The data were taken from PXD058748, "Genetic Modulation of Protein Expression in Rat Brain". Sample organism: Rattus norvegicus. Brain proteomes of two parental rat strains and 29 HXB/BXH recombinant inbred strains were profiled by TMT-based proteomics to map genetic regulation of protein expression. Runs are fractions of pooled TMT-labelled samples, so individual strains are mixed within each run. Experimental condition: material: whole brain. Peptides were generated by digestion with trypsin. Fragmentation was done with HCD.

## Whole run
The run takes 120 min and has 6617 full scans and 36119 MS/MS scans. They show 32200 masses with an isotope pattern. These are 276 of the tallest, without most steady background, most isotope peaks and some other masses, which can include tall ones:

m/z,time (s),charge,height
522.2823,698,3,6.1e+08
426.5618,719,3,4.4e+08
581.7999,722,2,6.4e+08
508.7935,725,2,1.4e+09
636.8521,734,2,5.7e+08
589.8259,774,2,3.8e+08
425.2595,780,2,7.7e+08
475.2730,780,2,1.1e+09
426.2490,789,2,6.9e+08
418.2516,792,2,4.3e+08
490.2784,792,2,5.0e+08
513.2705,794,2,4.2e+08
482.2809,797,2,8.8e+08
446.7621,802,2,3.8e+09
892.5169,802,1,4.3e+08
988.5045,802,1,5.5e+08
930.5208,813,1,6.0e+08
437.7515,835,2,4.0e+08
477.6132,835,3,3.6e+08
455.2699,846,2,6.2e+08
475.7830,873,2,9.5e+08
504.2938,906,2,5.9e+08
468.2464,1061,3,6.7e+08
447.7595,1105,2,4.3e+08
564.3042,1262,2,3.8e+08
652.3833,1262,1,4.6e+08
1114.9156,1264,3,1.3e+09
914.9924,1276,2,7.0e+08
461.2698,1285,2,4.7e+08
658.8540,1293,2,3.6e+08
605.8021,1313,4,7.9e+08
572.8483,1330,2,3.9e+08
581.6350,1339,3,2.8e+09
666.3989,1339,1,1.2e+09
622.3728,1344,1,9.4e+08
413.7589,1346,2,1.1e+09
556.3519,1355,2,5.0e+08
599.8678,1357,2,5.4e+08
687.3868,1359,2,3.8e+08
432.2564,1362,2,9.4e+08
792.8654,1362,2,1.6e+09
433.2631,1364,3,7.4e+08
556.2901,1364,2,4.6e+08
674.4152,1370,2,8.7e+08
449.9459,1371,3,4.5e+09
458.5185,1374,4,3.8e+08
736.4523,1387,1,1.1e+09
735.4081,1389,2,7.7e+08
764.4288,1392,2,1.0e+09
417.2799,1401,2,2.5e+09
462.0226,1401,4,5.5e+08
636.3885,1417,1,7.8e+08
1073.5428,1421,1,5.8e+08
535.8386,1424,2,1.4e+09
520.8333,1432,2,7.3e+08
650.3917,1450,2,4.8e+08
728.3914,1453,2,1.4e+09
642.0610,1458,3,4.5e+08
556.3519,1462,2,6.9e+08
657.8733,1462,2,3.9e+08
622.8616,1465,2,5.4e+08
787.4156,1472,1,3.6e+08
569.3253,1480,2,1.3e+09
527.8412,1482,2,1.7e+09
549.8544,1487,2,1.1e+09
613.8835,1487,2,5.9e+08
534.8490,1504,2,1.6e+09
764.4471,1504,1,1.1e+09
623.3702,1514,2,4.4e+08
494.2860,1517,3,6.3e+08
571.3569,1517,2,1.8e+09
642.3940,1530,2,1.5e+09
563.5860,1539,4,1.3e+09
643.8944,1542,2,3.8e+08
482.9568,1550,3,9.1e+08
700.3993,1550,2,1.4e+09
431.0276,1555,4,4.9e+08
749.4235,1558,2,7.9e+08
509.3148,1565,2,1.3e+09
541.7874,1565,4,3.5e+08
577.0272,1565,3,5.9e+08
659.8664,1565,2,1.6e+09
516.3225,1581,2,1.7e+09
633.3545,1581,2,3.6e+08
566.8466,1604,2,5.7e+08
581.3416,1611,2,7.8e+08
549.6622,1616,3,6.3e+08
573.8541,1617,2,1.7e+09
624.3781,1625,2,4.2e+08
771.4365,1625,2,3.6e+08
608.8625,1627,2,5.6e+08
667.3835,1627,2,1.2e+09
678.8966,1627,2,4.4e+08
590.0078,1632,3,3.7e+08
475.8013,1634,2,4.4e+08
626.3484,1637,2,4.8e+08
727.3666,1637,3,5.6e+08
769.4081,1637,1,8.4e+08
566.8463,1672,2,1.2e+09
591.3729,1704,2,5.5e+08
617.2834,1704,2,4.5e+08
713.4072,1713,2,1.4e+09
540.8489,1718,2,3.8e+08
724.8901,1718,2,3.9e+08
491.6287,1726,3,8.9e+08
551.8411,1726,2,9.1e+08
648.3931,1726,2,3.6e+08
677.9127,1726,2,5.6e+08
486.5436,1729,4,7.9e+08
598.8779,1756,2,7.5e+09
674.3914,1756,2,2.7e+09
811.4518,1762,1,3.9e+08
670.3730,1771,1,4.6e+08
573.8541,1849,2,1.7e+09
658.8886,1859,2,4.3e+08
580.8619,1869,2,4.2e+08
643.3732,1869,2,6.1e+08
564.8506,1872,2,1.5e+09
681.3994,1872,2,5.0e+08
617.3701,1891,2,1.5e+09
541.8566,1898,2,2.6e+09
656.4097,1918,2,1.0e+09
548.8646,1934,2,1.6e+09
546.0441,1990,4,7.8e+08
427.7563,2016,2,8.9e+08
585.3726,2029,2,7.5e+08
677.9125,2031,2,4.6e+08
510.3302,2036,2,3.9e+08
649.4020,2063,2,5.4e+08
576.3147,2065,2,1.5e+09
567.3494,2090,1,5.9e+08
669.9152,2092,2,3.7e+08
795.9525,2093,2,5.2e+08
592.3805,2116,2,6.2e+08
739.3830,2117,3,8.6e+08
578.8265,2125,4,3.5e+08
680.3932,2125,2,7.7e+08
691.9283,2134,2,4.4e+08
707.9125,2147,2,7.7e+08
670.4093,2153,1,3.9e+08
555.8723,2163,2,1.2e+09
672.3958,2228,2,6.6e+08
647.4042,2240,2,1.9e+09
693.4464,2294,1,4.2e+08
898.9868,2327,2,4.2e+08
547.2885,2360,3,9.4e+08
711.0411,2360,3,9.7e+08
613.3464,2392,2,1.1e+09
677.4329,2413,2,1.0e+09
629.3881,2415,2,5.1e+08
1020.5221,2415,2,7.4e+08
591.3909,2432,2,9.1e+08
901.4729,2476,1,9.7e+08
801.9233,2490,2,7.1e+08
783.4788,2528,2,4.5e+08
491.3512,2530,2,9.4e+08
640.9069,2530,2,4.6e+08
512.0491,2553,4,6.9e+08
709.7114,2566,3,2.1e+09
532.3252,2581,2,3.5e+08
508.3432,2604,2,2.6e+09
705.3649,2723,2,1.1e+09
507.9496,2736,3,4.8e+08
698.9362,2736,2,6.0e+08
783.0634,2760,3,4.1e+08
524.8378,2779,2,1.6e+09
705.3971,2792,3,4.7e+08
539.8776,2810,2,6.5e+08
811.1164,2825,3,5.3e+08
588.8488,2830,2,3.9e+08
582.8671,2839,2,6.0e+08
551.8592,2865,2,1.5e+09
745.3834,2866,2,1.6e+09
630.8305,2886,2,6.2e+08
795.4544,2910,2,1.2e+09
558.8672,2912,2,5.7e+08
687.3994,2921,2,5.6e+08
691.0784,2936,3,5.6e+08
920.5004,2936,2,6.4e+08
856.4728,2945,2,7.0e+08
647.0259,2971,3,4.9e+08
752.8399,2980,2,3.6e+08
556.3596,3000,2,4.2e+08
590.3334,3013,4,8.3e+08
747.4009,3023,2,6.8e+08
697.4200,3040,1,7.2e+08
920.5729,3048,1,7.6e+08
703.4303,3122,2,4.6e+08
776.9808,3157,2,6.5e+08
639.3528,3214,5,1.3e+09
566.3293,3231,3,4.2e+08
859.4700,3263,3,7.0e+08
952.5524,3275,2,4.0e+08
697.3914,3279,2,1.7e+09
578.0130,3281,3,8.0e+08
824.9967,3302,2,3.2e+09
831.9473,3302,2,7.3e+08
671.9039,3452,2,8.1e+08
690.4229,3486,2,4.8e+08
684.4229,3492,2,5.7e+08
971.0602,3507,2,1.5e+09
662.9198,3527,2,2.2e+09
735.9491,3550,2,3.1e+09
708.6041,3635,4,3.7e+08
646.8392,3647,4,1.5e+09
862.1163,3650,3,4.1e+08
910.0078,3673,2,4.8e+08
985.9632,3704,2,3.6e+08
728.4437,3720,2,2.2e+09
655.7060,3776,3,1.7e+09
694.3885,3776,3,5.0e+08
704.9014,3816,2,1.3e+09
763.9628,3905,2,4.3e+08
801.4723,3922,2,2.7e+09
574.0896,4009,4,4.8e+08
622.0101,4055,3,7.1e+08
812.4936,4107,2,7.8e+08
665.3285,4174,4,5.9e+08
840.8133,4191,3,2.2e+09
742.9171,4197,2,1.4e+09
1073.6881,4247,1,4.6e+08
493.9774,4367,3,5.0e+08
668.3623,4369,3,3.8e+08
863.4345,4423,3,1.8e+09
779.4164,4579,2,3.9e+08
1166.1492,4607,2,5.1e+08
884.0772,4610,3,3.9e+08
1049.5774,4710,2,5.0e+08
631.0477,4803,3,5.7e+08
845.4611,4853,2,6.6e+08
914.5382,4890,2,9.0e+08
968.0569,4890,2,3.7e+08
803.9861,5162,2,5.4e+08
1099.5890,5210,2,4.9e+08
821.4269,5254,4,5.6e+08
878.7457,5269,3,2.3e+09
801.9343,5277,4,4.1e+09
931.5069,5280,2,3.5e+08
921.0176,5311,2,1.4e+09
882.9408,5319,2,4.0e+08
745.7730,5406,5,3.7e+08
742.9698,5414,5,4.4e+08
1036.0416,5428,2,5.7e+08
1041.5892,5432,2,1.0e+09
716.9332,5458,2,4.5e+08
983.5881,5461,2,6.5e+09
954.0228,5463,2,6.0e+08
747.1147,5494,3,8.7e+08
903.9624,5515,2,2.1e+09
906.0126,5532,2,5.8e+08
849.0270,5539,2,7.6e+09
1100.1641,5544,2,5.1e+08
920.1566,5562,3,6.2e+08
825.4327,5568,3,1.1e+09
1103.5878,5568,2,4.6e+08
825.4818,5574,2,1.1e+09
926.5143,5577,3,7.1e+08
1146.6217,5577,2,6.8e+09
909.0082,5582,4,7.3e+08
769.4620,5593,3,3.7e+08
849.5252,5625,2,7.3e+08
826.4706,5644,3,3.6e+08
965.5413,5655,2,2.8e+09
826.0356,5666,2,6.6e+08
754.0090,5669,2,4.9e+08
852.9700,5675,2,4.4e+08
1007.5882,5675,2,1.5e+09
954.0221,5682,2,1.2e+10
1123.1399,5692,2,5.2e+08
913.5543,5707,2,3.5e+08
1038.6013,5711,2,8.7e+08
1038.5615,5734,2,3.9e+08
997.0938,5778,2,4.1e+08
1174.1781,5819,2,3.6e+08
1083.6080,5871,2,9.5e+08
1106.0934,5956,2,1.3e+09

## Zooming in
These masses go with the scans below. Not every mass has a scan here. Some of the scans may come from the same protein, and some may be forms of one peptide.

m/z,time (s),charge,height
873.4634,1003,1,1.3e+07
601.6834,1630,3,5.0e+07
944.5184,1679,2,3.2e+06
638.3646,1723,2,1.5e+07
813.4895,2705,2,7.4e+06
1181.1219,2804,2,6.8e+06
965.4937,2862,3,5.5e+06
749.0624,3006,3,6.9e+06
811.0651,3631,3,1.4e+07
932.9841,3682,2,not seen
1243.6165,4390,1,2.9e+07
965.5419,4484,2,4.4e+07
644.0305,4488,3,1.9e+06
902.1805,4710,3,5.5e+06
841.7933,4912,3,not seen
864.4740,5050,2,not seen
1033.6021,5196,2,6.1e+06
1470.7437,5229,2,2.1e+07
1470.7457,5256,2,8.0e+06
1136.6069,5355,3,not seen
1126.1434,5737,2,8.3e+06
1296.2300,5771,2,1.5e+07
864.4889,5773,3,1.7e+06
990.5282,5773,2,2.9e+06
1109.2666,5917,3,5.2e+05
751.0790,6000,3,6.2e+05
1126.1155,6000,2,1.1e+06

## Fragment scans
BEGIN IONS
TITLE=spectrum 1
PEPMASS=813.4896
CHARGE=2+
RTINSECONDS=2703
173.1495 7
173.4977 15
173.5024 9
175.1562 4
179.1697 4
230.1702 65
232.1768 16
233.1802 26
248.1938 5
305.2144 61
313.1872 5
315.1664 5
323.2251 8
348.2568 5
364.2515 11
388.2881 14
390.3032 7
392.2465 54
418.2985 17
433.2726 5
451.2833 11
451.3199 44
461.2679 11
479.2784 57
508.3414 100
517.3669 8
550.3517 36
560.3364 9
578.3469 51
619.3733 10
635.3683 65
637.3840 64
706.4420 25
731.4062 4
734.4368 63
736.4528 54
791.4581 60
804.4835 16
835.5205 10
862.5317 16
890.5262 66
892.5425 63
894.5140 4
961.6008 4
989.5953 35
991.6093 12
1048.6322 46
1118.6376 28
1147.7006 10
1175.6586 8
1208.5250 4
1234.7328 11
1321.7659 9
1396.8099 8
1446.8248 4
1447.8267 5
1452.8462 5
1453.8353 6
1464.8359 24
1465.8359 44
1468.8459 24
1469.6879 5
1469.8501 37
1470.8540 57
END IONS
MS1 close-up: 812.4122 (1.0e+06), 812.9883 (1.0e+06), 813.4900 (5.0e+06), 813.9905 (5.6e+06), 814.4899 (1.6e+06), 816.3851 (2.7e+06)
Peptide matches:
#1 [TMTpro]-SSVGVGVVEGK[TMTpro] [99%]
Identified fragments: 305.2144 is cleaved tag; 313.1872 is internal VGVG; 364.2515 is a1; 392.2465 is b1; 451.2833 is a2; 451.3199 is y1; 461.2679 is b2-H2O; 479.2784 is b2; 508.3414 is y2; 550.3517 is a3; 560.3364 is b3-H2O; 578.3469 is b3; 619.3733 is y3-H2O; 635.3683 is b4; 637.3840 is y3; 706.4420 is a5; 734.4368 is b5; 736.4528 is y4; 791.4581 is b6; 804.4835 is parent-H2O++; 835.5205 is y5; 862.5317 is a7; 890.5262 is b7; 892.5425 is y6; 961.6008 is a8; 989.5953 is b8; 991.6093 is y7; 1048.6322 is y8; 1118.6376 is b9; 1147.7006 is y9; 1175.6586 is b10; 1234.7328 is y10

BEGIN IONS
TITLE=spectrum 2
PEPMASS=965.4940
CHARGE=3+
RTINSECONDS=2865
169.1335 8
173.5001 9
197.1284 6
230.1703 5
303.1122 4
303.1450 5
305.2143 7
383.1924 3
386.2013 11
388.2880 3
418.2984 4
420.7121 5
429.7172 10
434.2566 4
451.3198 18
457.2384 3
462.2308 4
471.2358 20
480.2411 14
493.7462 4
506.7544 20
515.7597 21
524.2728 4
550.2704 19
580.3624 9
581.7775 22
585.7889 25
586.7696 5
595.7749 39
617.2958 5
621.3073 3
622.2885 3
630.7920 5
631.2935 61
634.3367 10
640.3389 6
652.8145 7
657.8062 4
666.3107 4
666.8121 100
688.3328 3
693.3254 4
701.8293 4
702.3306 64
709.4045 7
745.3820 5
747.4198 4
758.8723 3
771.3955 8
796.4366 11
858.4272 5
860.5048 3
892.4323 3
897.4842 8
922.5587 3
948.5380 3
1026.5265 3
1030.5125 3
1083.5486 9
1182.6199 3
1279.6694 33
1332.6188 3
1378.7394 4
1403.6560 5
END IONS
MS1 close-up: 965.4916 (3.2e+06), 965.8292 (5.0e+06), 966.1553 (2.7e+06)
Peptide matches:
#1 [TMTpro]-EAEHSTAC[Carbamidomethyl]AAAIVPVGETSEEK[TMTpro] [99%]
Identified fragments: 169.1335 is internal VP-CO; 197.1284 is internal VP; 303.1122 is internal AC[Carbamidomethyl]A; 305.2143 is cleaved tag; 383.1924 is internal PVGE; 386.2013 is b4++; 420.7121 is b5-H2O++; 429.7172 is b5++; 434.2566 is b1; 451.3198 is y1; 471.2358 is b6-H2O++; 480.2411 is b6++; 506.7544 is b7-H2O++; 515.7597 is b7++; 580.3624 is y2; 586.7696 is b8-H2O++; 595.7749 is b8++; 622.2885 is b9-H2O++; 631.2935 is b9++; 634.3367 is b3; 640.3389 is y9++; 657.8062 is b10-H2O++; 666.8121 is b10++; 693.3254 is b11-H2O++; 702.3306 is b11++; 709.4045 is y3; 758.8723 is b12++; 771.3955 is b4; 796.4366 is y4; 858.4272 is b5; 897.4842 is y5; 1026.5265 is y6; 1030.5125 is b7; 1083.5486 is y7; 1182.6199 is y8; 1279.6694 is y9; 1332.6188 is b10; 1378.7394 is y10; 1403.6560 is b11

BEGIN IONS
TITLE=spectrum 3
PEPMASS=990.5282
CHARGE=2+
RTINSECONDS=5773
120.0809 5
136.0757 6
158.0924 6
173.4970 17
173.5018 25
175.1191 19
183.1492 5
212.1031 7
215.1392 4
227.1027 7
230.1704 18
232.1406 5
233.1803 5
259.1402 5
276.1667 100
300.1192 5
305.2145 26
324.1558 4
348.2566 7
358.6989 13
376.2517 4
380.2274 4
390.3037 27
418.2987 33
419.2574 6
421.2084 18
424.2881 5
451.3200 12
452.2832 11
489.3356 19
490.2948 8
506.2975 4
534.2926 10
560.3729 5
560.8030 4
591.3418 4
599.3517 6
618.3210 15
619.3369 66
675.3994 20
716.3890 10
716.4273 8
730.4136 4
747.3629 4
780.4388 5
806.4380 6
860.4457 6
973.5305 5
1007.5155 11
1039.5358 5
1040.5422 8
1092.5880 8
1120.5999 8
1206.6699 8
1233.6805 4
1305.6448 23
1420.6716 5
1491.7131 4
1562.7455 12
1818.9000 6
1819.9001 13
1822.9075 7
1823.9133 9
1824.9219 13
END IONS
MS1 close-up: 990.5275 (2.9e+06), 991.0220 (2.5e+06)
Peptide matches:
#1 [TMTpro]-IAADMSNLIENLDTR [90%]
Identified fragments: 158.0924 is y1-NH3; 175.1191 is y1; 259.1402 is y2-NH3; 276.1667 is y2; 305.2145 is cleaved tag; 390.3037 is a1; 418.2987 is b1; 489.3356 is b2; 560.3729 is b3; 618.3210 is y5; 675.3994 is b4; 747.3629 is y6; 806.4380 is b5; 860.4457 is y7; 973.5305 is y8; 1007.5155 is b7; 1120.5999 is b8; 1233.6805 is b9; 1305.6448 is y11; 1420.6716 is y12; 1491.7131 is y13; 1562.7455 is y14

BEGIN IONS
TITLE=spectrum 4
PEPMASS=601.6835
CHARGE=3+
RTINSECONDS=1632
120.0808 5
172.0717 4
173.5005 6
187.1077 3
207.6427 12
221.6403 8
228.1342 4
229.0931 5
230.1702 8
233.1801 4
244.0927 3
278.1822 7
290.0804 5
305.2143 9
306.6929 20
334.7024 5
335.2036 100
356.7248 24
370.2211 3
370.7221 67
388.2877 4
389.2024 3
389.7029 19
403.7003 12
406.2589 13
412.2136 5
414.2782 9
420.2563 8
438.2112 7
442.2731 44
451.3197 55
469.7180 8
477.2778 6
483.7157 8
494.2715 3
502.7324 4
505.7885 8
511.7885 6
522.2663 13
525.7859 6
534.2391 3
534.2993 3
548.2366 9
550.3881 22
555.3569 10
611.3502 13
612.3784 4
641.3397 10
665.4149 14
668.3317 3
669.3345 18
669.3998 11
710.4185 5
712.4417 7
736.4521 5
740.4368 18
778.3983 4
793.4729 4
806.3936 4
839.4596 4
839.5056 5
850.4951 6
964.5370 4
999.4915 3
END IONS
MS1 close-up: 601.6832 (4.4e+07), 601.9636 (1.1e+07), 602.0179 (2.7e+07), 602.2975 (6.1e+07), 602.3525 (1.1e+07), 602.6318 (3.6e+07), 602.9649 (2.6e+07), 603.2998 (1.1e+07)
Peptide matches:
#1 [TMTpro]-HLGGAVNGGADVK[TMTpro] [99%]
Identified fragments: 172.0717 is internal NG; 221.6403 is b1++; 228.1342 is internal LGG; 229.0931 is internal NGG; 244.0927 is internal GAD; 278.1822 is b2++; 305.2143 is cleaved tag; 306.6929 is b3++; 335.2036 is b4++; 370.7221 is b5++; 414.2782 is a1; 420.2563 is b6++; 442.2731 is b1; 451.3197 is y1; 477.2778 is b7++; 505.7885 is b8++; 525.7859 is b9-NH3++; 534.2993 is b9++; 550.3881 is y2; 555.3569 is b2; 612.3784 is b3; 665.4149 is y3; 669.3998 is b4; 712.4417 is a5; 736.4521 is y4; 740.4368 is b5; 793.4729 is y5; 839.5056 is b6; 850.4951 is y6; 964.5370 is y7
Looks chimeric with: [TMTpro]-GC[Carbamidomethyl]FHC[Carbamidomethyl]EVC[Carbamidomethyl]K[TMTpro], charge 3, m/z 602.30; its peaks: 522.2663 is b2; 611.3502 is y2; 669.3345 is b3; 710.4185 is y3; 806.3936 is b4; 839.4596 is y4; 999.4915 is y5

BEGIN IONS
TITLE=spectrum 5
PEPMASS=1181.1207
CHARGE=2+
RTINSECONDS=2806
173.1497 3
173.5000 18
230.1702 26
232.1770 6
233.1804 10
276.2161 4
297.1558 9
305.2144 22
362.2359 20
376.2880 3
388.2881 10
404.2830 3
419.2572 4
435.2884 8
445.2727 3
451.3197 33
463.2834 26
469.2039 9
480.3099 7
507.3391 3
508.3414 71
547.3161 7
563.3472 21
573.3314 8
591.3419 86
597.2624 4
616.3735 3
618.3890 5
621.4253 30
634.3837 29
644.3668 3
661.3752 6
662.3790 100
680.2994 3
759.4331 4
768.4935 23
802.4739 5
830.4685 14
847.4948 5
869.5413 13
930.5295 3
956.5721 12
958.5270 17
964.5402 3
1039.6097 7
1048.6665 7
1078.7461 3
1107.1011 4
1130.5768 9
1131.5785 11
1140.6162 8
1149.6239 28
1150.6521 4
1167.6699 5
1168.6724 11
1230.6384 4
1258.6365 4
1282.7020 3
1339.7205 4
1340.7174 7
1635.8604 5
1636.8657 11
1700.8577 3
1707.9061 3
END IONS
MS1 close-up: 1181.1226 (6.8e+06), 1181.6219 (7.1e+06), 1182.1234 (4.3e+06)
Peptide matches:
#1 [TMTpro]-GTQAPAQGDQM[Oxidation]STFLGK[TMTpro] [99%]
Identified fragments: 297.1558 is internal QAP; 305.2144 is cleaved tag; 362.2359 is b1; 435.2884 is a2; 445.2727 is b2-H2O; 451.3197 is y1; 463.2834 is b2; 469.2039 is internal PAQGD; 508.3414 is y2; 563.3472 is a3; 573.3314 is b3-H2O; 591.3419 is b3; 597.2624 is internal PAQGDQ; 621.4253 is y3; 634.3837 is a4; 644.3668 is b4-H2O; 662.3790 is b4; 759.4331 is b5; 768.4935 is y4; 802.4739 is a6; 830.4685 is b6; 869.5413 is y5; 930.5295 is a7; 956.5721 is y6; 958.5270 is b7; 1039.6097 is y7-CH4SO; 1130.5768 is b9; 1131.5785 is b9 iso1; 1167.6699 is y8-CH4SO; 1230.6384 is a10; 1258.6365 is b10; 1282.7020 is y9-CH4SO; 1339.7205 is y10-CH4SO; 1340.7174 is y10-CH4SO iso1; 1635.8604 is y13-CH4SO

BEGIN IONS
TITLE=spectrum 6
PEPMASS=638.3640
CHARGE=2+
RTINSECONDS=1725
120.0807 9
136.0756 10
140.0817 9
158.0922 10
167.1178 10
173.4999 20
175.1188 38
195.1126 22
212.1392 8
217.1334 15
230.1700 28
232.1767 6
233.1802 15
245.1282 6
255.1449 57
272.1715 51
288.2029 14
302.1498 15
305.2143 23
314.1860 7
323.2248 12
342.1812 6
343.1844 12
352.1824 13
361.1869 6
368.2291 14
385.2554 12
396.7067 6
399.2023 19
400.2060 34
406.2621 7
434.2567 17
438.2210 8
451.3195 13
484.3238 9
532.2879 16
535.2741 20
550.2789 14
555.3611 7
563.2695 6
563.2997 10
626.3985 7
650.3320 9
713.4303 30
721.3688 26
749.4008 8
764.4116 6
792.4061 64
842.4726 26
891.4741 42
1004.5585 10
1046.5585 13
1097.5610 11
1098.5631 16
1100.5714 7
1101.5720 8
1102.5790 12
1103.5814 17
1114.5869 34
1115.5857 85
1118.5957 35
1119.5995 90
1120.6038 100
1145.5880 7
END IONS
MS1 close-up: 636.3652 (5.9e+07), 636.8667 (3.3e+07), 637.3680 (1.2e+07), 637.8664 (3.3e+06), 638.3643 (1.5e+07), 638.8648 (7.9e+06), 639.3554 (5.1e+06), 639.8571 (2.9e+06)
Peptide matches:
#1 [TMTpro]-EESAAVLPR [99%]
Identified fragments: 158.0922 is y1-NH3; 175.1188 is y1; 255.1449 is y2-NH3; 272.1715 is y2; 305.2143 is cleaved tag; 368.2291 is y3-NH3; 385.2554 is y3; 406.2621 is a1; 434.2567 is b1; 484.3238 is y4; 555.3611 is y5; 563.2997 is b2; 626.3985 is y6; 650.3320 is b3; 713.4303 is y7; 721.3688 is b4; 764.4116 is a5; 792.4061 is b5; 842.4726 is y8; 891.4741 is b6; 1004.5585 is b7

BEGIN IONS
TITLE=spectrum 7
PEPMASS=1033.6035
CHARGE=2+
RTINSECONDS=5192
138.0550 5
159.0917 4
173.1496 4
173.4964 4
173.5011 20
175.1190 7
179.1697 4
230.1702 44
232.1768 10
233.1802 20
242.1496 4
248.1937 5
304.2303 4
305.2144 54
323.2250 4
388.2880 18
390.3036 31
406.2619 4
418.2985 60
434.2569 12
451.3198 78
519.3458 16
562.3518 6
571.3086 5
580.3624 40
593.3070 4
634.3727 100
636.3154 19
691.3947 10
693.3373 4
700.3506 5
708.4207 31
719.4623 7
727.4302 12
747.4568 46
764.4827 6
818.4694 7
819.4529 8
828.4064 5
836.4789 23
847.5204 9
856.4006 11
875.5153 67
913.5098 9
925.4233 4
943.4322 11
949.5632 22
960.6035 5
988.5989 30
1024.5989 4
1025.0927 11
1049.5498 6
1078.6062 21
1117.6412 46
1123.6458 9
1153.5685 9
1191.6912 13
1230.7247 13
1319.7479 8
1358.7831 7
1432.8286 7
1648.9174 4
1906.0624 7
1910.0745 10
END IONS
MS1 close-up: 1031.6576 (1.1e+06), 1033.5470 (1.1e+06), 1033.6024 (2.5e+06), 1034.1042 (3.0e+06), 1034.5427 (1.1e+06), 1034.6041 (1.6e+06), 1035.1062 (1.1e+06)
Peptide matches:
#1 [TMTpro]-LTDIQIELQQEK[TMTpro] [99%]
Identified fragments: 242.1496 is internal IQ; 305.2144 is cleaved tag; 390.3036 is a1; 418.2985 is b1; 451.3198 is y1; 519.3458 is b2; 562.3518 is y2-H2O; 580.3624 is y2; 634.3727 is b3; 691.3947 is y3-NH3; 708.4207 is y3; 719.4623 is a4; 747.4568 is b4; 818.4694 is y4-H2O; 819.4529 is y4-NH3; 836.4789 is y4; 847.5204 is a5; 875.5153 is b5; 949.5632 is y5; 960.6035 is a6; 988.5989 is b6; 1024.5989 is parent-H2O++; 1025.0927 is parent-NH3++; 1078.6062 is y6; 1117.6412 is b7; 1191.6912 is y7; 1230.7247 is b8; 1319.7479 is y8; 1358.7831 is b9; 1432.8286 is y9; 1648.9174 is y11

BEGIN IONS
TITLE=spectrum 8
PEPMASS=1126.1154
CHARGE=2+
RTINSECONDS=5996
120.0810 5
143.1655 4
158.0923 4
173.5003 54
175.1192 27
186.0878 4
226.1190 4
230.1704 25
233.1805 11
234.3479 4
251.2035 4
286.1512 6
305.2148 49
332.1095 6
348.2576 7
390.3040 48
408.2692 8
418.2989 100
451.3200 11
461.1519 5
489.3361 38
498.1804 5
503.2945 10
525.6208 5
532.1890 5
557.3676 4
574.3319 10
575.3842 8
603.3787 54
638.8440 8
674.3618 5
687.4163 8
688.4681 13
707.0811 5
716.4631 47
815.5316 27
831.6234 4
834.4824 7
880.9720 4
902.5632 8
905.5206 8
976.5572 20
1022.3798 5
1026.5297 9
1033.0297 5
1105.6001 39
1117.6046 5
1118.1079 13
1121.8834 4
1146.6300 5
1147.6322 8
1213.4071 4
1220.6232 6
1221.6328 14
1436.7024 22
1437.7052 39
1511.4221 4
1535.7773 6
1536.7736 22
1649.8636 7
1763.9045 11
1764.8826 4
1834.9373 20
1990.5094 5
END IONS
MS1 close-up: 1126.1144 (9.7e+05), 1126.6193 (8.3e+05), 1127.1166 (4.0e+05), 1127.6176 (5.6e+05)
Peptide matches:
#1 [TMTpro]-IANLVSEDEAAFLASLQR [99%]
Identified fragments: 120.0810 is imm F; 158.0923 is y1-NH3; 175.1192 is y1; 186.0878 is internal AN; 286.1512 is y2-NH3; 305.2148 is cleaved tag; 332.1095 is internal SED; 390.3040 is a1; 418.2989 is b1; 461.1519 is internal SEDE; 489.3361 is b2; 503.2945 is y4; 574.3319 is y5; 575.3842 is a3; 603.3787 is b3; 687.4163 is y6; 688.4681 is a4; 716.4631 is b4; 815.5316 is b5; 834.4824 is y7; 902.5632 is b6; 905.5206 is y8; 976.5572 is y9; 1105.6001 is y10; 1117.6046 is parent-NH3++; 1118.1079 is parent-NH3++ iso1; 1146.6300 is b8; 1220.6232 is y11; 1436.7024 is y13; 1535.7773 is y14

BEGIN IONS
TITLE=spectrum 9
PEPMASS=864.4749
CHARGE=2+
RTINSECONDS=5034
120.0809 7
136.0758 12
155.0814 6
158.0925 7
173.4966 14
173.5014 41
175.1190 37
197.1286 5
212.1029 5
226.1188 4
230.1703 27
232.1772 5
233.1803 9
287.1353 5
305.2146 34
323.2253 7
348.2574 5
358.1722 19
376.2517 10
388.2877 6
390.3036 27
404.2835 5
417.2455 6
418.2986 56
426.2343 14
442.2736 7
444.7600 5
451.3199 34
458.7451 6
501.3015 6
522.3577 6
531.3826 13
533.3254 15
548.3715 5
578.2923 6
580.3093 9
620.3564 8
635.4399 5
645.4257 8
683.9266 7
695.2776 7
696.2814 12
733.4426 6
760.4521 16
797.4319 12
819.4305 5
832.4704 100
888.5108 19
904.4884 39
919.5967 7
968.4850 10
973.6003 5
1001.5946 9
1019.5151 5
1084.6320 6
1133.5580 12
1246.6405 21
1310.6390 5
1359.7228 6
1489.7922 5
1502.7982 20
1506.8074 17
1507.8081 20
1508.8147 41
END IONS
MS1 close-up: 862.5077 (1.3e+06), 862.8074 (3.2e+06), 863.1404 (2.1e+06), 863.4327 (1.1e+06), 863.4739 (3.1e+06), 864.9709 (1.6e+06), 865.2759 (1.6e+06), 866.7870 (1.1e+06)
Peptide matches:
#1 [TMTpro]-ILNDQLM[Oxidation]YLER [90%]
Identified fragments: 136.0758 is imm Y; 158.0925 is y1-NH3; 175.1190 is y1; 287.1353 is y2-NH3; 305.2146 is cleaved tag; 390.3036 is a1; 417.2455 is y3; 418.2986 is b1; 531.3826 is b2; 580.3093 is y4; 645.4257 is b3; 760.4521 is b4; 832.4704 is parent-CH4SO++; 888.5108 is b5; 904.4884 is y7-CH4SO; 968.4850 is y7; 973.6003 is a6; 1001.5946 is b6; 1019.5151 is y8-CH4SO; 1084.6320 is b7-CH4SO; 1133.5580 is y9-CH4SO; 1246.6405 is y10-CH4SO; 1310.6390 is y10

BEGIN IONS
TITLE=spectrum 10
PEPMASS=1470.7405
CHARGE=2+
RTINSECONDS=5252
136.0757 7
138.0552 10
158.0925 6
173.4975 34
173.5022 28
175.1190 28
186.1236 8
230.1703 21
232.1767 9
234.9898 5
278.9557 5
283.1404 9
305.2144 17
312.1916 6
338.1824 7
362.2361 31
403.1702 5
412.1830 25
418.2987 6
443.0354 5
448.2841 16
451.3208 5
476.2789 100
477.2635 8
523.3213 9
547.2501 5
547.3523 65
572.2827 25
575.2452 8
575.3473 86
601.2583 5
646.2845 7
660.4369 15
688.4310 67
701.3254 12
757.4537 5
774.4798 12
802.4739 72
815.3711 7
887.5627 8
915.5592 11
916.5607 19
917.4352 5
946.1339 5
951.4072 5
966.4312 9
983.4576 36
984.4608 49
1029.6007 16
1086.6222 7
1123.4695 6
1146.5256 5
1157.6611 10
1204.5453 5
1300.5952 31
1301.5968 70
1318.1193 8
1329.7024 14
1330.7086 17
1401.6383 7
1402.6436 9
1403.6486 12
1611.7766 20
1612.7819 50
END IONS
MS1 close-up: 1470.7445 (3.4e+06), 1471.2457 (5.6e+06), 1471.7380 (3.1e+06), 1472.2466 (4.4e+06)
Peptide matches:
#1 [TMTpro]-GNVLNLNGAGDPLTPGYPANEYAYR [99%]
Identified fragments: 136.0757 is imm Y; 158.0925 is y1-NH3; 175.1190 is y1; 283.1404 is internal PAN; 305.2144 is cleaved tag; 312.1916 is internal PLT; 338.1824 is y2; 362.2361 is b1; 412.1830 is internal PANE; 448.2841 is a2; 476.2789 is b2; 547.3523 is a3; 572.2827 is y4; 575.2452 is internal PANEY; 575.3473 is b3; 646.2845 is internal PANEYA; 660.4369 is a4; 688.4310 is b4; 701.3254 is y5; 774.4798 is a5; 802.4739 is b5; 815.3711 is y6; 887.5627 is a6; 915.5592 is b6; 966.4312 is y8-NH3; 983.4576 is y8; 1029.6007 is b7; 1086.6222 is b8; 1146.5256 is y9; 1157.6611 is b9; 1300.5952 is y11; 1329.7024 is b11; 1330.7086 is b11 iso1; 1401.6383 is y12; 1402.6436 is y12 iso1; 1403.6486 is y12 iso2; 1611.7766 is y14

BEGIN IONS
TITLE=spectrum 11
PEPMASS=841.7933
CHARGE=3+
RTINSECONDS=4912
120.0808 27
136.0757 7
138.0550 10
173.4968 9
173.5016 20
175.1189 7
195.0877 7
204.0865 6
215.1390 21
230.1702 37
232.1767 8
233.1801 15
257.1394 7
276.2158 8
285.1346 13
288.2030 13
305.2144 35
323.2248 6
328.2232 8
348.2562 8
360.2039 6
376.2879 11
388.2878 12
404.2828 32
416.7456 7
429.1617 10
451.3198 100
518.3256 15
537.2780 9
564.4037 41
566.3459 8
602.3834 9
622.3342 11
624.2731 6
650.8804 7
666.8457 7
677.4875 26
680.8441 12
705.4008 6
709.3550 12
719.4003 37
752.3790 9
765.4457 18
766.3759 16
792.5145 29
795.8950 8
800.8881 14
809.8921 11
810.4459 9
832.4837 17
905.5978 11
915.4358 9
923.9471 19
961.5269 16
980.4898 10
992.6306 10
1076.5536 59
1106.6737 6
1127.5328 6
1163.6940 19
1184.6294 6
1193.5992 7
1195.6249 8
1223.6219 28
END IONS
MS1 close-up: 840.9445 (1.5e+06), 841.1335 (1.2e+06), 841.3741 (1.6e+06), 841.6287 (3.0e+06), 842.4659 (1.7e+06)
Peptide matches:
#1 [TMTpro]-VNSNLEDFHGNSIDLLK[TMTpro] [99%]
Identified fragments: 120.0808 is imm F; 195.0877 is internal HG; 257.1394 is internal FH-CO; 285.1346 is internal FH; 305.2144 is cleaved tag; 376.2879 is a1; 404.2828 is b1; 451.3198 is y1; 518.3256 is b2; 564.4037 is y2; 650.8804 is y9++; 677.4875 is y3; 680.8441 is b9++; 709.3550 is b10++; 719.4003 is b4; 766.3759 is b11++; 792.5145 is y4; 800.8881 is b12-H2O++; 809.8921 is b12++; 832.4837 is b5; 905.5978 is y5; 915.4358 is b14-NH3++; 923.9471 is b14++; 961.5269 is b6; 980.4898 is b15++; 992.6306 is y6; 1076.5536 is b7; 1106.6737 is y7; 1163.6940 is y8; 1195.6249 is a8; 1223.6219 is b8

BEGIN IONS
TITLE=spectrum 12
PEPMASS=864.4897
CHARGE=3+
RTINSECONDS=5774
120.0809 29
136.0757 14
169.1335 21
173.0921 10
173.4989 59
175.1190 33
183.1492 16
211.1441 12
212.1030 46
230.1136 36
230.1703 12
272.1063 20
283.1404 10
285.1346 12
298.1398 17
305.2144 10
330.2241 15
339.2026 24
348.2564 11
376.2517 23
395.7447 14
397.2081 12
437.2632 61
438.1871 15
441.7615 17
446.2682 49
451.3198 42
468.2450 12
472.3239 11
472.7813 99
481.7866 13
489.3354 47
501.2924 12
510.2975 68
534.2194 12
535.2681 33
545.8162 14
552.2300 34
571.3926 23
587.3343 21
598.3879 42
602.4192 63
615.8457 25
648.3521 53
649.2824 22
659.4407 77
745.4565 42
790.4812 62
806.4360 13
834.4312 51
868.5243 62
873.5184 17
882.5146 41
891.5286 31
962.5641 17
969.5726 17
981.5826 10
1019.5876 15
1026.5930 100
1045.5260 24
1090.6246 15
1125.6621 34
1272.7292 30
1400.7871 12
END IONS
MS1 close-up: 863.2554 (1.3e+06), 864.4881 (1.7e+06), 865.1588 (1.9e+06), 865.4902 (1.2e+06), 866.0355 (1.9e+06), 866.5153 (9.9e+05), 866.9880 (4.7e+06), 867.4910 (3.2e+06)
Peptide matches:
#1 [TMTpro]-ALIGMTAGATGAFVGTPAEVALIR [99%]
Identified fragments: 120.0809 is imm F; 175.1190 is y1; 212.1030 is internal TAG-H2O; 230.1136 is internal TAG; 298.1398 is internal PAE; 305.2144 is cleaved tag; 348.2564 is a1; 376.2517 is b1; 397.2081 is internal PAEV; 468.2450 is internal PAEVA; 472.3239 is y4; 489.3354 is b2; 571.3926 is y5; 602.4192 is b3; 659.4407 is b4; 790.4812 is b5; 868.5243 is y8; 873.5184 is b6-H2O; 891.5286 is b6; 962.5641 is b7; 969.5726 is y9; 1019.5876 is b8; 1026.5930 is y10; 1090.6246 is b9; 1125.6621 is y11; 1272.7292 is y12; 1400.7871 is y14

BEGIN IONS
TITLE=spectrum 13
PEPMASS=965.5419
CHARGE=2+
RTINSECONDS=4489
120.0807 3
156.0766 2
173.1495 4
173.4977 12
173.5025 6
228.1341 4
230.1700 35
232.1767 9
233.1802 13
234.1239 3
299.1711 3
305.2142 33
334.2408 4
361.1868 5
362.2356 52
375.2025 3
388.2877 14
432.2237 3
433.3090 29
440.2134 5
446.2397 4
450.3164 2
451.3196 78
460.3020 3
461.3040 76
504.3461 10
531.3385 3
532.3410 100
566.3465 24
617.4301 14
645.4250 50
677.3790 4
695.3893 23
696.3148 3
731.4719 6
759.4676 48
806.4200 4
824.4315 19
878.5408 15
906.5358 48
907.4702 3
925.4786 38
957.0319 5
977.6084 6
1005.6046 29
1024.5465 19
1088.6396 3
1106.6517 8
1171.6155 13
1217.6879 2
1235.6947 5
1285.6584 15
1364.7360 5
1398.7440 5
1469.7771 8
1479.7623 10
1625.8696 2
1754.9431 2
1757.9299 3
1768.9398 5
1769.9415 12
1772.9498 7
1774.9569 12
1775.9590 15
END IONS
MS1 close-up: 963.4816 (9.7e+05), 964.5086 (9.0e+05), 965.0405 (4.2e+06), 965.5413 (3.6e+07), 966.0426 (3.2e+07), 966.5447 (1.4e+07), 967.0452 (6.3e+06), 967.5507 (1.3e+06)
Peptide matches:
#1 [TMTpro]-GVAINFVTEEDK[TMTpro] [99%]
Identified fragments: 120.0807 is imm F; 228.1341 is internal IN; 299.1711 is internal AIN; 305.2142 is cleaved tag; 334.2408 is a1; 361.1868 is internal NFV; 362.2356 is b1; 375.2025 is internal INF; 433.3090 is a2; 446.2397 is internal AINF; 451.3196 is y1; 461.3040 is b2; 504.3461 is a3; 532.3410 is b3; 566.3465 is y2; 617.4301 is a4; 645.4250 is b4; 677.3790 is y3-H2O; 695.3893 is y3; 731.4719 is a5; 759.4676 is b5; 806.4200 is y4-H2O; 824.4315 is y4; 878.5408 is a6; 906.5358 is b6; 907.4702 is y5-H2O; 925.4786 is y5; 957.0319 is parent-NH3++; 977.6084 is a7; 1005.6046 is b7; 1024.5465 is y6; 1088.6396 is b8-H2O; 1106.6517 is b8; 1171.6155 is y7; 1217.6879 is b9-H2O; 1235.6947 is b9; 1285.6584 is y8; 1364.7360 is b10; 1398.7440 is y9; 1469.7771 is y10; 1479.7623 is b11

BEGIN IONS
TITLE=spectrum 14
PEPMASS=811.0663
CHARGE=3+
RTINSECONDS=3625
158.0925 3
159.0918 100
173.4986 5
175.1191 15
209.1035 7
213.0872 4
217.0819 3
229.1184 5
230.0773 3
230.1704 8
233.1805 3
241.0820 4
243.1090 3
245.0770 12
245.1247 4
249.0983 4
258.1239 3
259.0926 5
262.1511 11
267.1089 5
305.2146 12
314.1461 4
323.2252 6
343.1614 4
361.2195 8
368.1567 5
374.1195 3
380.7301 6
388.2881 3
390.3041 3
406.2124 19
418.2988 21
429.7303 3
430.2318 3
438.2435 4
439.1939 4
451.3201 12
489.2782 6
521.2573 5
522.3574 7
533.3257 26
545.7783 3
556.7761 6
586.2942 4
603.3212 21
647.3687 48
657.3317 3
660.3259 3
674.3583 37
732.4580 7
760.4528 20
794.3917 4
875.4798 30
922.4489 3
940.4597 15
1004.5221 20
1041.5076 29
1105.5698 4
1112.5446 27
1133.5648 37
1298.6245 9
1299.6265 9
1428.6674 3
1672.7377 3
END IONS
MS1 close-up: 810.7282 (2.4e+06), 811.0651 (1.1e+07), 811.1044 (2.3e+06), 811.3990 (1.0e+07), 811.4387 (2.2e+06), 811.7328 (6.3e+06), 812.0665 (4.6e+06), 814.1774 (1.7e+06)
Peptide matches:
#1 [TMTpro]-LDNLDEEWATEHANQVSR [99%]
Identified fragments: 158.0925 is y1-NH3; 159.0918 is imm W; 175.1191 is y1; 209.1035 is internal HA; 217.0819 is internal DE-CO; 229.1184 is internal LD; 230.0773 is internal DN; 241.0820 is internal EE-H2O; 243.1090 is internal NQ; 245.0770 is internal DE; 245.1247 is y2-NH3; 249.0983 is internal EH-H2O; 258.1239 is internal WA; 259.0926 is internal EE; 262.1511 is y2; 267.1089 is internal EH; 305.2146 is cleaved tag; 314.1461 is internal ANQ; 343.1614 is internal DNL; 361.2195 is y3; 368.1567 is internal TEH; 374.1195 is internal DEE; 390.3041 is a1; 406.2124 is y7++; 418.2988 is b1; 439.1939 is internal ATEH; 489.2782 is y4; 521.2573 is y9++; 533.3257 is b2; 556.7761 is y10++; 586.2942 is y5-NH3; 603.3212 is y5; 647.3687 is b3; 657.3317 is y6-NH3; 674.3583 is y6; 732.4580 is a4; 760.4528 is b4; 794.3917 is y7-NH3; 875.4798 is b5; 922.4489 is y8-H2O; 940.4597 is y8; 1004.5221 is b6; 1041.5076 is y9; 1105.5698 is a7; 1112.5446 is y10; 1133.5648 is b7; 1298.6245 is y11; 1299.6265 is y11 iso1

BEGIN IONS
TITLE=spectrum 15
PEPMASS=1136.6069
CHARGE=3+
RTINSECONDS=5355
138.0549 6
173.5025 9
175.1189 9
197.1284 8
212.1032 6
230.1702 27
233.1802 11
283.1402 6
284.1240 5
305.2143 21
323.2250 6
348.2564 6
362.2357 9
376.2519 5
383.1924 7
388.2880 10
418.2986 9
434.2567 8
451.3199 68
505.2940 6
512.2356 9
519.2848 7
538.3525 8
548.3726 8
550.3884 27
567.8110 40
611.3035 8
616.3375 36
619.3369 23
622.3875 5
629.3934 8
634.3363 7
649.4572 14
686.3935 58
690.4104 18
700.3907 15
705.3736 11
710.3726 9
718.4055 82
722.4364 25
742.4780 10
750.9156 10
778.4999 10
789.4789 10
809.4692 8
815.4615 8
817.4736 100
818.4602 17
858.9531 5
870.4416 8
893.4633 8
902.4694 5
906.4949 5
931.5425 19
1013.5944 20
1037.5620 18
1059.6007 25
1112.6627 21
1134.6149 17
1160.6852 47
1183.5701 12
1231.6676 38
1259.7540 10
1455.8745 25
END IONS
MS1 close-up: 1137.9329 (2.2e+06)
Peptide matches:
#1 [TMTpro]-EAEALLQSM[Oxidation]GLTTDSPIVPPPMSPSSK[TMTpro] [99%]
Identified fragments: 305.2143 is cleaved tag; 434.2567 is b1; 451.3199 is y1; 505.2940 is b2; 519.2848 is y7++; 538.3525 is y2; 567.8110 is y8++; 616.3375 is y9++; 634.3363 is b3; 705.3736 is b4; 722.4364 is y4; 809.4692 is y5; 818.4602 is b5; 931.5425 is b6; 1037.5620 is y7; 1059.6007 is b7; 1134.6149 is y8; 1231.6676 is y9

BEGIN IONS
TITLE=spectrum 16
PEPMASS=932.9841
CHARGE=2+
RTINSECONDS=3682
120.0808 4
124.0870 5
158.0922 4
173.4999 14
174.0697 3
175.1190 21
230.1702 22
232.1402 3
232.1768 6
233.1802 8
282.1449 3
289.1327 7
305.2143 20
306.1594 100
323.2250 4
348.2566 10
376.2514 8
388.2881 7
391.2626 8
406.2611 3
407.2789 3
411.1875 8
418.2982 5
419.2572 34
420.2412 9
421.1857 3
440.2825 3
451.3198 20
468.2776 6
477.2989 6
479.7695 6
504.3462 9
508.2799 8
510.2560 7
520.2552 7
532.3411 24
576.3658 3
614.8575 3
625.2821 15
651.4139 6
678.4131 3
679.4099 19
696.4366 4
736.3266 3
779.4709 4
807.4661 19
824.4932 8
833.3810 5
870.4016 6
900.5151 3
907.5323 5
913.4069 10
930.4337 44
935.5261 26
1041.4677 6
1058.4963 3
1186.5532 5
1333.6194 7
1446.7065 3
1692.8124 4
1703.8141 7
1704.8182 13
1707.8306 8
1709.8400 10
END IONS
Peptide matches:
#1 [TMTpro]-NLFQQPPSEVDMR [99%]
Identified fragments: 120.0808 is imm F; 158.0922 is y1-NH3; 175.1190 is y1; 282.1449 is internal PPS; 289.1327 is y2-NH3; 305.2143 is cleaved tag; 306.1594 is y2; 391.2626 is a1; 411.1875 is internal PPSE; 419.2572 is b1; 421.1857 is y3; 504.3462 is a2; 510.2560 is internal PPSEV; 520.2552 is y4; 532.3411 is b2; 625.2821 is internal PPSEVD; 651.4139 is a3; 679.4099 is b3; 736.3266 is y6; 779.4709 is a4; 807.4661 is b4; 833.3810 is y7; 907.5323 is a5; 913.4069 is y8-NH3; 930.4337 is y8; 935.5261 is b5; 1041.4677 is y9-NH3; 1058.4963 is y9; 1186.5532 is y10; 1333.6194 is y11; 1446.7065 is y12

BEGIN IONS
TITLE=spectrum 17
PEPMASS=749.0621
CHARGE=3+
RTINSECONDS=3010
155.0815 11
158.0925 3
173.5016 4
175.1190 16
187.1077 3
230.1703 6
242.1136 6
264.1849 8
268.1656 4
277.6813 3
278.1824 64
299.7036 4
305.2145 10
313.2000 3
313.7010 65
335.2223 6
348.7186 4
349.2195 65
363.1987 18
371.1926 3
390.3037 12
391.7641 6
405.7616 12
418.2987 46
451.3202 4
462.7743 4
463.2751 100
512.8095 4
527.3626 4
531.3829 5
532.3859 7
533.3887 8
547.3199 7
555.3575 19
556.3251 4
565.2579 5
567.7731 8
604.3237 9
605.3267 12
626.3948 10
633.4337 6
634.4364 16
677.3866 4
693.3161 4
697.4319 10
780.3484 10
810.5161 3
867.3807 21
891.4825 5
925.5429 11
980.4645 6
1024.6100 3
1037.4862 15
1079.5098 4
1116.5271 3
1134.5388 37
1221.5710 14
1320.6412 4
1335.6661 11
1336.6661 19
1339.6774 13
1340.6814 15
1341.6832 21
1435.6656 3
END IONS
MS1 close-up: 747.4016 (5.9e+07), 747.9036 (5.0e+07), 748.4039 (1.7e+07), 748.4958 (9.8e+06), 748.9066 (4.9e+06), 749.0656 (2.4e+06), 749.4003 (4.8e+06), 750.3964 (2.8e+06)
Peptide matches:
#1 [TMTpro]-LHAALDVSPGLSSQSDTSR [99%]
Identified fragments: 155.0815 is internal PG; 158.0925 is y1-NH3; 175.1190 is y1; 187.1077 is internal VS; 242.1136 is internal SPG; 268.1656 is internal PGL; 278.1824 is b2++; 305.2145 is cleaved tag; 313.7010 is b3++; 349.2195 is b4++; 363.1987 is y3; 371.1926 is internal AALD; 390.3037 is a1; 405.7616 is b5++; 418.2987 is b1; 463.2751 is b6++; 512.8095 is b7++; 527.3626 is a2; 547.3199 is b8-H2O++; 555.3575 is b2; 556.3251 is b8++; 565.2579 is y5; 567.7731 is y11++; 626.3948 is b3; 693.3161 is y6; 697.4319 is b4; 780.3484 is y7; 810.5161 is b5; 867.3807 is y8; 925.5429 is b6; 980.4645 is y9; 1024.6100 is b7; 1037.4862 is y10; 1116.5271 is y11-H2O; 1134.5388 is y11; 1221.5710 is y12; 1320.6412 is y13; 1435.6656 is y14

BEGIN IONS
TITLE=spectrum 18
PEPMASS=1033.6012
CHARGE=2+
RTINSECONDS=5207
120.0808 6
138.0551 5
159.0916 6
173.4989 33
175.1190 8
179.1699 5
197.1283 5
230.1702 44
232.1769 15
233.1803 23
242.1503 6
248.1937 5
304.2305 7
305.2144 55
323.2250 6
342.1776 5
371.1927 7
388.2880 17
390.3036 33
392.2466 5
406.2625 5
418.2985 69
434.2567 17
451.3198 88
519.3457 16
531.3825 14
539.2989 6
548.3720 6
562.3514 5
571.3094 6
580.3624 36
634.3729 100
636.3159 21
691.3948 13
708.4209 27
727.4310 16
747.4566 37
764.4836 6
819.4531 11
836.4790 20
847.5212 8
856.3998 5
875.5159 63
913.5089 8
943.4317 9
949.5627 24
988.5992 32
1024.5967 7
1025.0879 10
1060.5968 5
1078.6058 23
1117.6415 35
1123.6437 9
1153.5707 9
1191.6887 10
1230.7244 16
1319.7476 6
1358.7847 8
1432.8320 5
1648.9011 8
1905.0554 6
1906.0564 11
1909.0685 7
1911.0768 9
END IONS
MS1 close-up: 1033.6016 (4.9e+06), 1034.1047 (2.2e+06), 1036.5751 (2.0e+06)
The same precursor as scan 7 and at about the same time. The peaks in common include that scan's y3, y4, y5, y6, y7, y8, y9 and y11.
Peptide matches:
#1 [TMTpro]-LTDIQIELQQEK[TMTpro] [99%]
Identified fragments: 242.1503 is internal IQ; 305.2144 is cleaved tag; 371.1927 is internal QIE; 390.3036 is a1; 418.2985 is b1; 451.3198 is y1; 519.3457 is b2; 562.3514 is y2-H2O; 580.3624 is y2; 634.3729 is b3; 691.3948 is y3-NH3; 708.4209 is y3; 747.4566 is b4; 819.4531 is y4-NH3; 836.4790 is y4; 847.5212 is a5; 875.5159 is b5; 949.5627 is y5; 988.5992 is b6; 1024.5967 is parent-H2O++; 1025.0879 is parent-NH3++; 1060.5968 is y6-H2O; 1078.6058 is y6; 1117.6415 is b7; 1191.6887 is y7; 1230.7244 is b8; 1319.7476 is y8; 1358.7847 is b9; 1432.8320 is y9; 1648.9011 is y11

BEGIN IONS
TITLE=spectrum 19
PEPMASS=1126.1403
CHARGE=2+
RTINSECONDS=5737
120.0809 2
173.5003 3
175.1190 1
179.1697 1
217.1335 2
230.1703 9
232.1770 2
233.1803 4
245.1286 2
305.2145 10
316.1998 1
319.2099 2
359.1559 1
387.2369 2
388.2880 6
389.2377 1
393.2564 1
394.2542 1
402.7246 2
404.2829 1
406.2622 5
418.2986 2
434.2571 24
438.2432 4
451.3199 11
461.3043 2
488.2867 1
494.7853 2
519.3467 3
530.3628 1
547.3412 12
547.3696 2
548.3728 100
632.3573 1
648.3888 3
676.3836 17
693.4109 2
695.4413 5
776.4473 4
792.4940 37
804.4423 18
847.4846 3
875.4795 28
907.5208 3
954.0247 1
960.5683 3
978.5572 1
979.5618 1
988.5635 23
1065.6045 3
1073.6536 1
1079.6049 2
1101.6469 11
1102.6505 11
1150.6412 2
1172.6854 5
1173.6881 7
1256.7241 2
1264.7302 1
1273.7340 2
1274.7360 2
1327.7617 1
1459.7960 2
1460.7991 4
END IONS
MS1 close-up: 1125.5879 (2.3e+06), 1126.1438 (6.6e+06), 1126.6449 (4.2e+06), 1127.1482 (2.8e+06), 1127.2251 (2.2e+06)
Peptide matches:
#1 [TMTpro]-ELEQALLATADPFPK[TMTpro] [99%]
Identified fragments: 120.0809 is imm F; 217.1335 is internal PF-CO; 245.1286 is internal PF; 305.2145 is cleaved tag; 359.1559 is internal ATAD; 406.2622 is a1; 434.2571 is b1; 451.3199 is y1; 519.3467 is a2; 530.3628 is y2-H2O; 547.3412 is b2; 548.3728 is y2; 648.3888 is a3; 676.3836 is b3; 695.4413 is y3; 776.4473 is a4; 792.4940 is y4; 804.4423 is b4; 847.4846 is a5; 875.4795 is b5; 907.5208 is y5; 960.5683 is a6; 978.5572 is y6; 979.5618 is y6 iso1; 988.5635 is b6; 1073.6536 is a7; 1079.6049 is y7; 1101.6469 is b7; 1102.6505 is b7 iso1; 1150.6412 is y8; 1172.6854 is b8; 1273.7340 is b9; 1274.7360 is b9 iso1; 1459.7960 is b11

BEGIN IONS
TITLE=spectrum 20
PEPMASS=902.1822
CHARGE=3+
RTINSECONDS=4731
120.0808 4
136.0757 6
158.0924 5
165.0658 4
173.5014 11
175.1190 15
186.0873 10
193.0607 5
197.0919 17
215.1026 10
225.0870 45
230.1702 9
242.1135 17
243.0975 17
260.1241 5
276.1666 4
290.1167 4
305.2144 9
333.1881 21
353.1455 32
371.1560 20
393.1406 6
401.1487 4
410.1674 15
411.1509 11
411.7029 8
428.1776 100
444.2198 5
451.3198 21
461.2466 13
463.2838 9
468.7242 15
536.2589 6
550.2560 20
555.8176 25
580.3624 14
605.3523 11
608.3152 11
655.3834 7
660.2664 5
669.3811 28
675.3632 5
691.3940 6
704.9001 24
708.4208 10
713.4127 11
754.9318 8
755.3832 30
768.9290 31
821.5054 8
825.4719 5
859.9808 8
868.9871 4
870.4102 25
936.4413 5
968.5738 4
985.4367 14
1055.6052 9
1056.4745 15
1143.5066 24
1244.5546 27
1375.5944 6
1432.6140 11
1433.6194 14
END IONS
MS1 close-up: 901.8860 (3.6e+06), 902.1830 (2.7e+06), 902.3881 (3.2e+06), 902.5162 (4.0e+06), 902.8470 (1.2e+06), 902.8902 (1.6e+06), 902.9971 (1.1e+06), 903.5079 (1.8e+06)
Peptide matches:
#1 [TMTpro]-K[TMTpro]EEDVQAQISFLQEK[TMTpro] [99%]
Identified fragments: 120.0808 is imm F; 305.2144 is cleaved tag; 451.3198 is y1; 555.8176 is b4++; 580.3624 is y2; 605.3523 is b5++; 669.3811 is b6++; 691.3940 is y3-NH3; 704.9001 is b7++; 708.4208 is y3; 768.9290 is b8++; 821.5054 is y4; 825.4719 is b9++; 859.9808 is b10-H2O++; 868.9871 is b10++; 968.5738 is y5; 1055.6052 is y6

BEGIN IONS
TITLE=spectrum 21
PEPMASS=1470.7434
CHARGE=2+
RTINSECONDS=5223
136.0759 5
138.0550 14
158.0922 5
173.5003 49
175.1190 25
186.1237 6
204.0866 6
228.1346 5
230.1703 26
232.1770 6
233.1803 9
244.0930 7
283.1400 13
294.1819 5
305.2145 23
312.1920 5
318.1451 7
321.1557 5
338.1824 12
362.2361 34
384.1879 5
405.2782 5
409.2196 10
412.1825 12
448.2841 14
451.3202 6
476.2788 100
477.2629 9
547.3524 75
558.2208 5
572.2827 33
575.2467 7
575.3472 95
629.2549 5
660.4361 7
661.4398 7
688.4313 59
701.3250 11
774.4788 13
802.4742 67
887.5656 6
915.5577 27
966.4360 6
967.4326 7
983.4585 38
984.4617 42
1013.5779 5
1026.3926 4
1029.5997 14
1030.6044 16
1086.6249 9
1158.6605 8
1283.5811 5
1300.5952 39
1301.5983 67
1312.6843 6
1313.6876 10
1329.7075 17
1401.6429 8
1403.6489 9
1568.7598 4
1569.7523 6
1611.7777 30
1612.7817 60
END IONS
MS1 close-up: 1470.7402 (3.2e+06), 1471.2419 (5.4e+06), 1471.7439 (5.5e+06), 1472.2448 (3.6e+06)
Same precursor as scan 10 and at about the same time. The peaks in common include scan 10's y1, y2, y4, y5, y8, y11, y12 and y14.
Peptide matches:
#1 [TMTpro]-GNVLNLNGAGDPLTPGYPANEYAYR [99%]
Identified fragments: 136.0759 is imm Y; 158.0922 is y1-NH3; 175.1190 is y1; 228.1346 is internal LN; 244.0930 is internal NE; 283.1400 is internal PAN; 294.1819 is internal PLT-H2O; 305.2145 is cleaved tag; 312.1920 is internal PLT; 318.1451 is internal PGY; 321.1557 is y2-NH3; 338.1824 is y2; 362.2361 is b1; 409.2196 is y3; 412.1825 is internal PANE; 448.2841 is a2; 476.2788 is b2; 547.3524 is a3; 572.2827 is y4; 575.2467 is internal PANEY; 575.3472 is b3; 660.4361 is a4; 688.4313 is b4; 701.3250 is y5; 774.4788 is a5; 802.4742 is b5; 887.5656 is a6; 915.5577 is b6; 966.4360 is y8-NH3; 967.4326 is y8-NH3 iso1; 983.4585 is y8; 984.4617 is y8 iso1; 1029.5997 is b7; 1030.6044 is b7 iso1; 1086.6249 is b8; 1300.5952 is y11; 1312.6843 is b11-NH3; 1329.7075 is b11; 1401.6429 is y12; 1611.7777 is y14

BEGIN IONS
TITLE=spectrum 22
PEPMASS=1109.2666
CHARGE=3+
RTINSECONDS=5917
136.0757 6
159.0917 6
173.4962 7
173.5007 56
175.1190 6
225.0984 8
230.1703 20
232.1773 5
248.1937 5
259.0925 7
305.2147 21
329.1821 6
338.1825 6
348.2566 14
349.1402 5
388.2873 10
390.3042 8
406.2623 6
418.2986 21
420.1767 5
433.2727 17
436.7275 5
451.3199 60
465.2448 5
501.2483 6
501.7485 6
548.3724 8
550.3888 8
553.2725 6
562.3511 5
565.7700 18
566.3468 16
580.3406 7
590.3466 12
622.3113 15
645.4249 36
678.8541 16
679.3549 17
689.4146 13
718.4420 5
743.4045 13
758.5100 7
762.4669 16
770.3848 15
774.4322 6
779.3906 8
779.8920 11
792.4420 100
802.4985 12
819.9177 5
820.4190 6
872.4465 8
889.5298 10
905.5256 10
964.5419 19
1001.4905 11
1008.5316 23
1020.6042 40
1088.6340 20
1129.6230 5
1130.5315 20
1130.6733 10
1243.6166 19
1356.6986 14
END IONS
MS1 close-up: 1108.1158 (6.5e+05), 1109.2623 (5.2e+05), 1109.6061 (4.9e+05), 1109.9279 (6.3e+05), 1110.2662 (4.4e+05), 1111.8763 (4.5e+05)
Peptide matches:
#1 [TMTpro]-QFYEEELINSVVISQLSHIPEDK[TMTpro] [99%]
Identified fragments: 136.0757 is imm Y; 305.2147 is cleaved tag; 329.1821 is internal ISQ; 338.1825 is internal LSH; 433.2727 is b1; 451.3199 is y1; 566.3468 is y2; 580.3406 is b2; 743.4045 is b3; 774.4322 is y4-H2O; 792.4420 is y4; 872.4465 is b4; 905.5256 is y5; 1001.4905 is b5; 1129.6230 is y7; 1130.5315 is b6; 1243.6166 is b7; 1356.6986 is b8

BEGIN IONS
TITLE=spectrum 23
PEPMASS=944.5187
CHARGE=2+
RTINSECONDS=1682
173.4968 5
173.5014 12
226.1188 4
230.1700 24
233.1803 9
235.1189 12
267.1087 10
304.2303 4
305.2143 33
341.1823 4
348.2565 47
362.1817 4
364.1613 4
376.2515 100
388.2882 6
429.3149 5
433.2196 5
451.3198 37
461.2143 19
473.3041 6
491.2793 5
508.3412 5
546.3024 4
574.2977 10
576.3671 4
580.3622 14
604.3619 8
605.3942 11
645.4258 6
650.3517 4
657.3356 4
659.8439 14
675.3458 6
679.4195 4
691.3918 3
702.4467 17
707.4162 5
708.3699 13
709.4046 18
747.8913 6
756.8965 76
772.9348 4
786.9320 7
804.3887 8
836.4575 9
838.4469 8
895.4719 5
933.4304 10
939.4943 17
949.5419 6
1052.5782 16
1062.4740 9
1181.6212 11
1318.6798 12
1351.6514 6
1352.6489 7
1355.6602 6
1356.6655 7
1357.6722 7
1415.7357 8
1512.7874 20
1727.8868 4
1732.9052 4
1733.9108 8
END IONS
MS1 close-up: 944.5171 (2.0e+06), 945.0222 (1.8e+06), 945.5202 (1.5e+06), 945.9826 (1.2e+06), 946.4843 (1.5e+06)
Peptide matches:
#1 [TMTpro]-APPHELTEEEK[TMTpro] [99%]
Identified fragments: 235.1189 is internal PH; 267.1087 is internal HE; 305.2143 is cleaved tag; 348.2565 is a1; 364.1613 is internal PHE; 376.2515 is b1; 451.3198 is y1; 461.2143 is internal PPHE; 473.3041 is b2; 574.2977 is internal PPHEL; 580.3622 is y2; 659.8439 is y8++; 675.3458 is internal PPHELT; 679.4195 is a4; 691.3918 is y3-H2O; 707.4162 is b4; 708.3699 is y9++; 709.4046 is y3; 747.8913 is y10-H2O++; 756.8965 is y10++; 836.4575 is b5; 838.4469 is y4; 939.4943 is y5; 949.5419 is b6; 1052.5782 is y6; 1181.6212 is y7; 1318.6798 is y8; 1415.7357 is y9; 1512.7874 is y10

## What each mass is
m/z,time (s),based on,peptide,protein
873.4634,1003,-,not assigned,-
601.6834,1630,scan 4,[TMTpro]-HLGGAVNGGADVK[TMTpro],Ptprn
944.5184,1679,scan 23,[TMTpro]-APPHELTEEEK[TMTpro],Dync1i2 (or a close relative)
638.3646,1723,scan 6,[TMTpro]-EESAAVLPR,Ptprn
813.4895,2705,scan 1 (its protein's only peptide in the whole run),[TMTpro]-SSVGVGVVEGK[TMTpro],Klhl3 (rests on one peptide)
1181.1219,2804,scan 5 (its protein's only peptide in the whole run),[TMTpro]-GTQAPAQGDQM[Oxidation]STFLGK[TMTpro],Slc25a25 (rests on one peptide)
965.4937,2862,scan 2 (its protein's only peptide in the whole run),[TMTpro]-EAEHSTAC[Carbamidomethyl]AAAIVPVGETSEEK[TMTpro],Son (rests on one peptide)
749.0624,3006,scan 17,[TMTpro]-LHAALDVSPGLSSQSDTSR,Ccdc141
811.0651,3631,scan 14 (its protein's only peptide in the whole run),[TMTpro]-LDNLDEEWATEHANQVSR,Odr4 (rests on one peptide)
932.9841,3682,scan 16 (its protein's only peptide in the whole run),[TMTpro]-NLFQQPPSEVDMR,Prickle1 (rests on one peptide)
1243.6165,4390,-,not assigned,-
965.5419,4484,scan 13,[TMTpro]-GVAINFVTEEDK[TMTpro],Eif4a2
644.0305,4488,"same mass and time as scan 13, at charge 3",[TMTpro]-GVAINFVTEEDK[TMTpro],Eif4a2
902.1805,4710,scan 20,[TMTpro]-K[TMTpro]EEDVQAQISFLQEK[TMTpro],Akap9
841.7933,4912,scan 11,[TMTpro]-VNSNLEDFHGNSIDLLK[TMTpro],Ccdc141
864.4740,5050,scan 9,[TMTpro]-ILNDQLM[Oxidation]YLER,Folh1
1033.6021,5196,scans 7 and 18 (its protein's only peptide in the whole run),[TMTpro]-LTDIQIELQQEK[TMTpro],Jakmip3 (rests on one peptide)
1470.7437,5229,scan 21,[TMTpro]-GNVLNLNGAGDPLTPGYPANEYAYR,Folh1
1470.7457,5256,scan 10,[TMTpro]-GNVLNLNGAGDPLTPGYPANEYAYR,Folh1
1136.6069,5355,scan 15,[TMTpro]-EAEALLQSM[Oxidation]GLTTDSPIVPPPMSPSSK[TMTpro],Dync1i2 (or a close relative)
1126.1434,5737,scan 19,[TMTpro]-ELEQALLATADPFPK[TMTpro],Akap9
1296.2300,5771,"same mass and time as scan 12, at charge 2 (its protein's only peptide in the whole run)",[TMTpro]-ALIGMTAGATGAFVGTPAEVALIR,Slc25a11 (rests on one peptide)
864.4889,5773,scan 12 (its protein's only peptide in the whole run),[TMTpro]-ALIGMTAGATGAFVGTPAEVALIR,Slc25a11 (rests on one peptide)
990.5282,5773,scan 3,[TMTpro]-IAADMSNLIENLDTR,Pld1
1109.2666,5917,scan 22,[TMTpro]-QFYEEELINSVVISQLSHIPEDK[TMTpro],Tsc2
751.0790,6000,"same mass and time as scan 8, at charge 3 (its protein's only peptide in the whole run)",[TMTpro]-IANLVSEDEAAFLASLQR,Aars2 (rests on one peptide)
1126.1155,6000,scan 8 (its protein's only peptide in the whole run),[TMTpro]-IANLVSEDEAAFLASLQR,Aars2 (rests on one peptide)

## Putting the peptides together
- Scans 4 and 6: 2 peptides of Receptor-type tyrosine-protein phosphatase-like N (Ptprn, Q63259). These scans cover residues 377-389 and 562-570 of its 983 residues.
- Scans 9, 10 and 21: 2 peptides of Glutamate carboxypeptidase 2 (Folh1, P70627). These scans cover residues 258-282 and 665-675 of its 752 residues.
- Scans 11 and 17: 2 peptides of Coiled-coil domain-containing protein 141 (Ccdc141, D3ZEY0). These scans cover residues 1126-1142 and 1362-1380 of its 1530 residues.
- Scans 15 and 23: 2 peptides of Isoform 2B of Cytoplasmic dynein 1 intermediate chain 2 (Dync1i2, Q62871-2). These scans cover residues 59-85 and 197-207 of its 632 residues. Each could also come from a close relative.
- Scans 19 and 20: 2 peptides of A-kinase anchoring protein 9 (Akap9, A0A0G2K548). These scans cover residues 270-284 and 2120-2134 of its 3847 residues.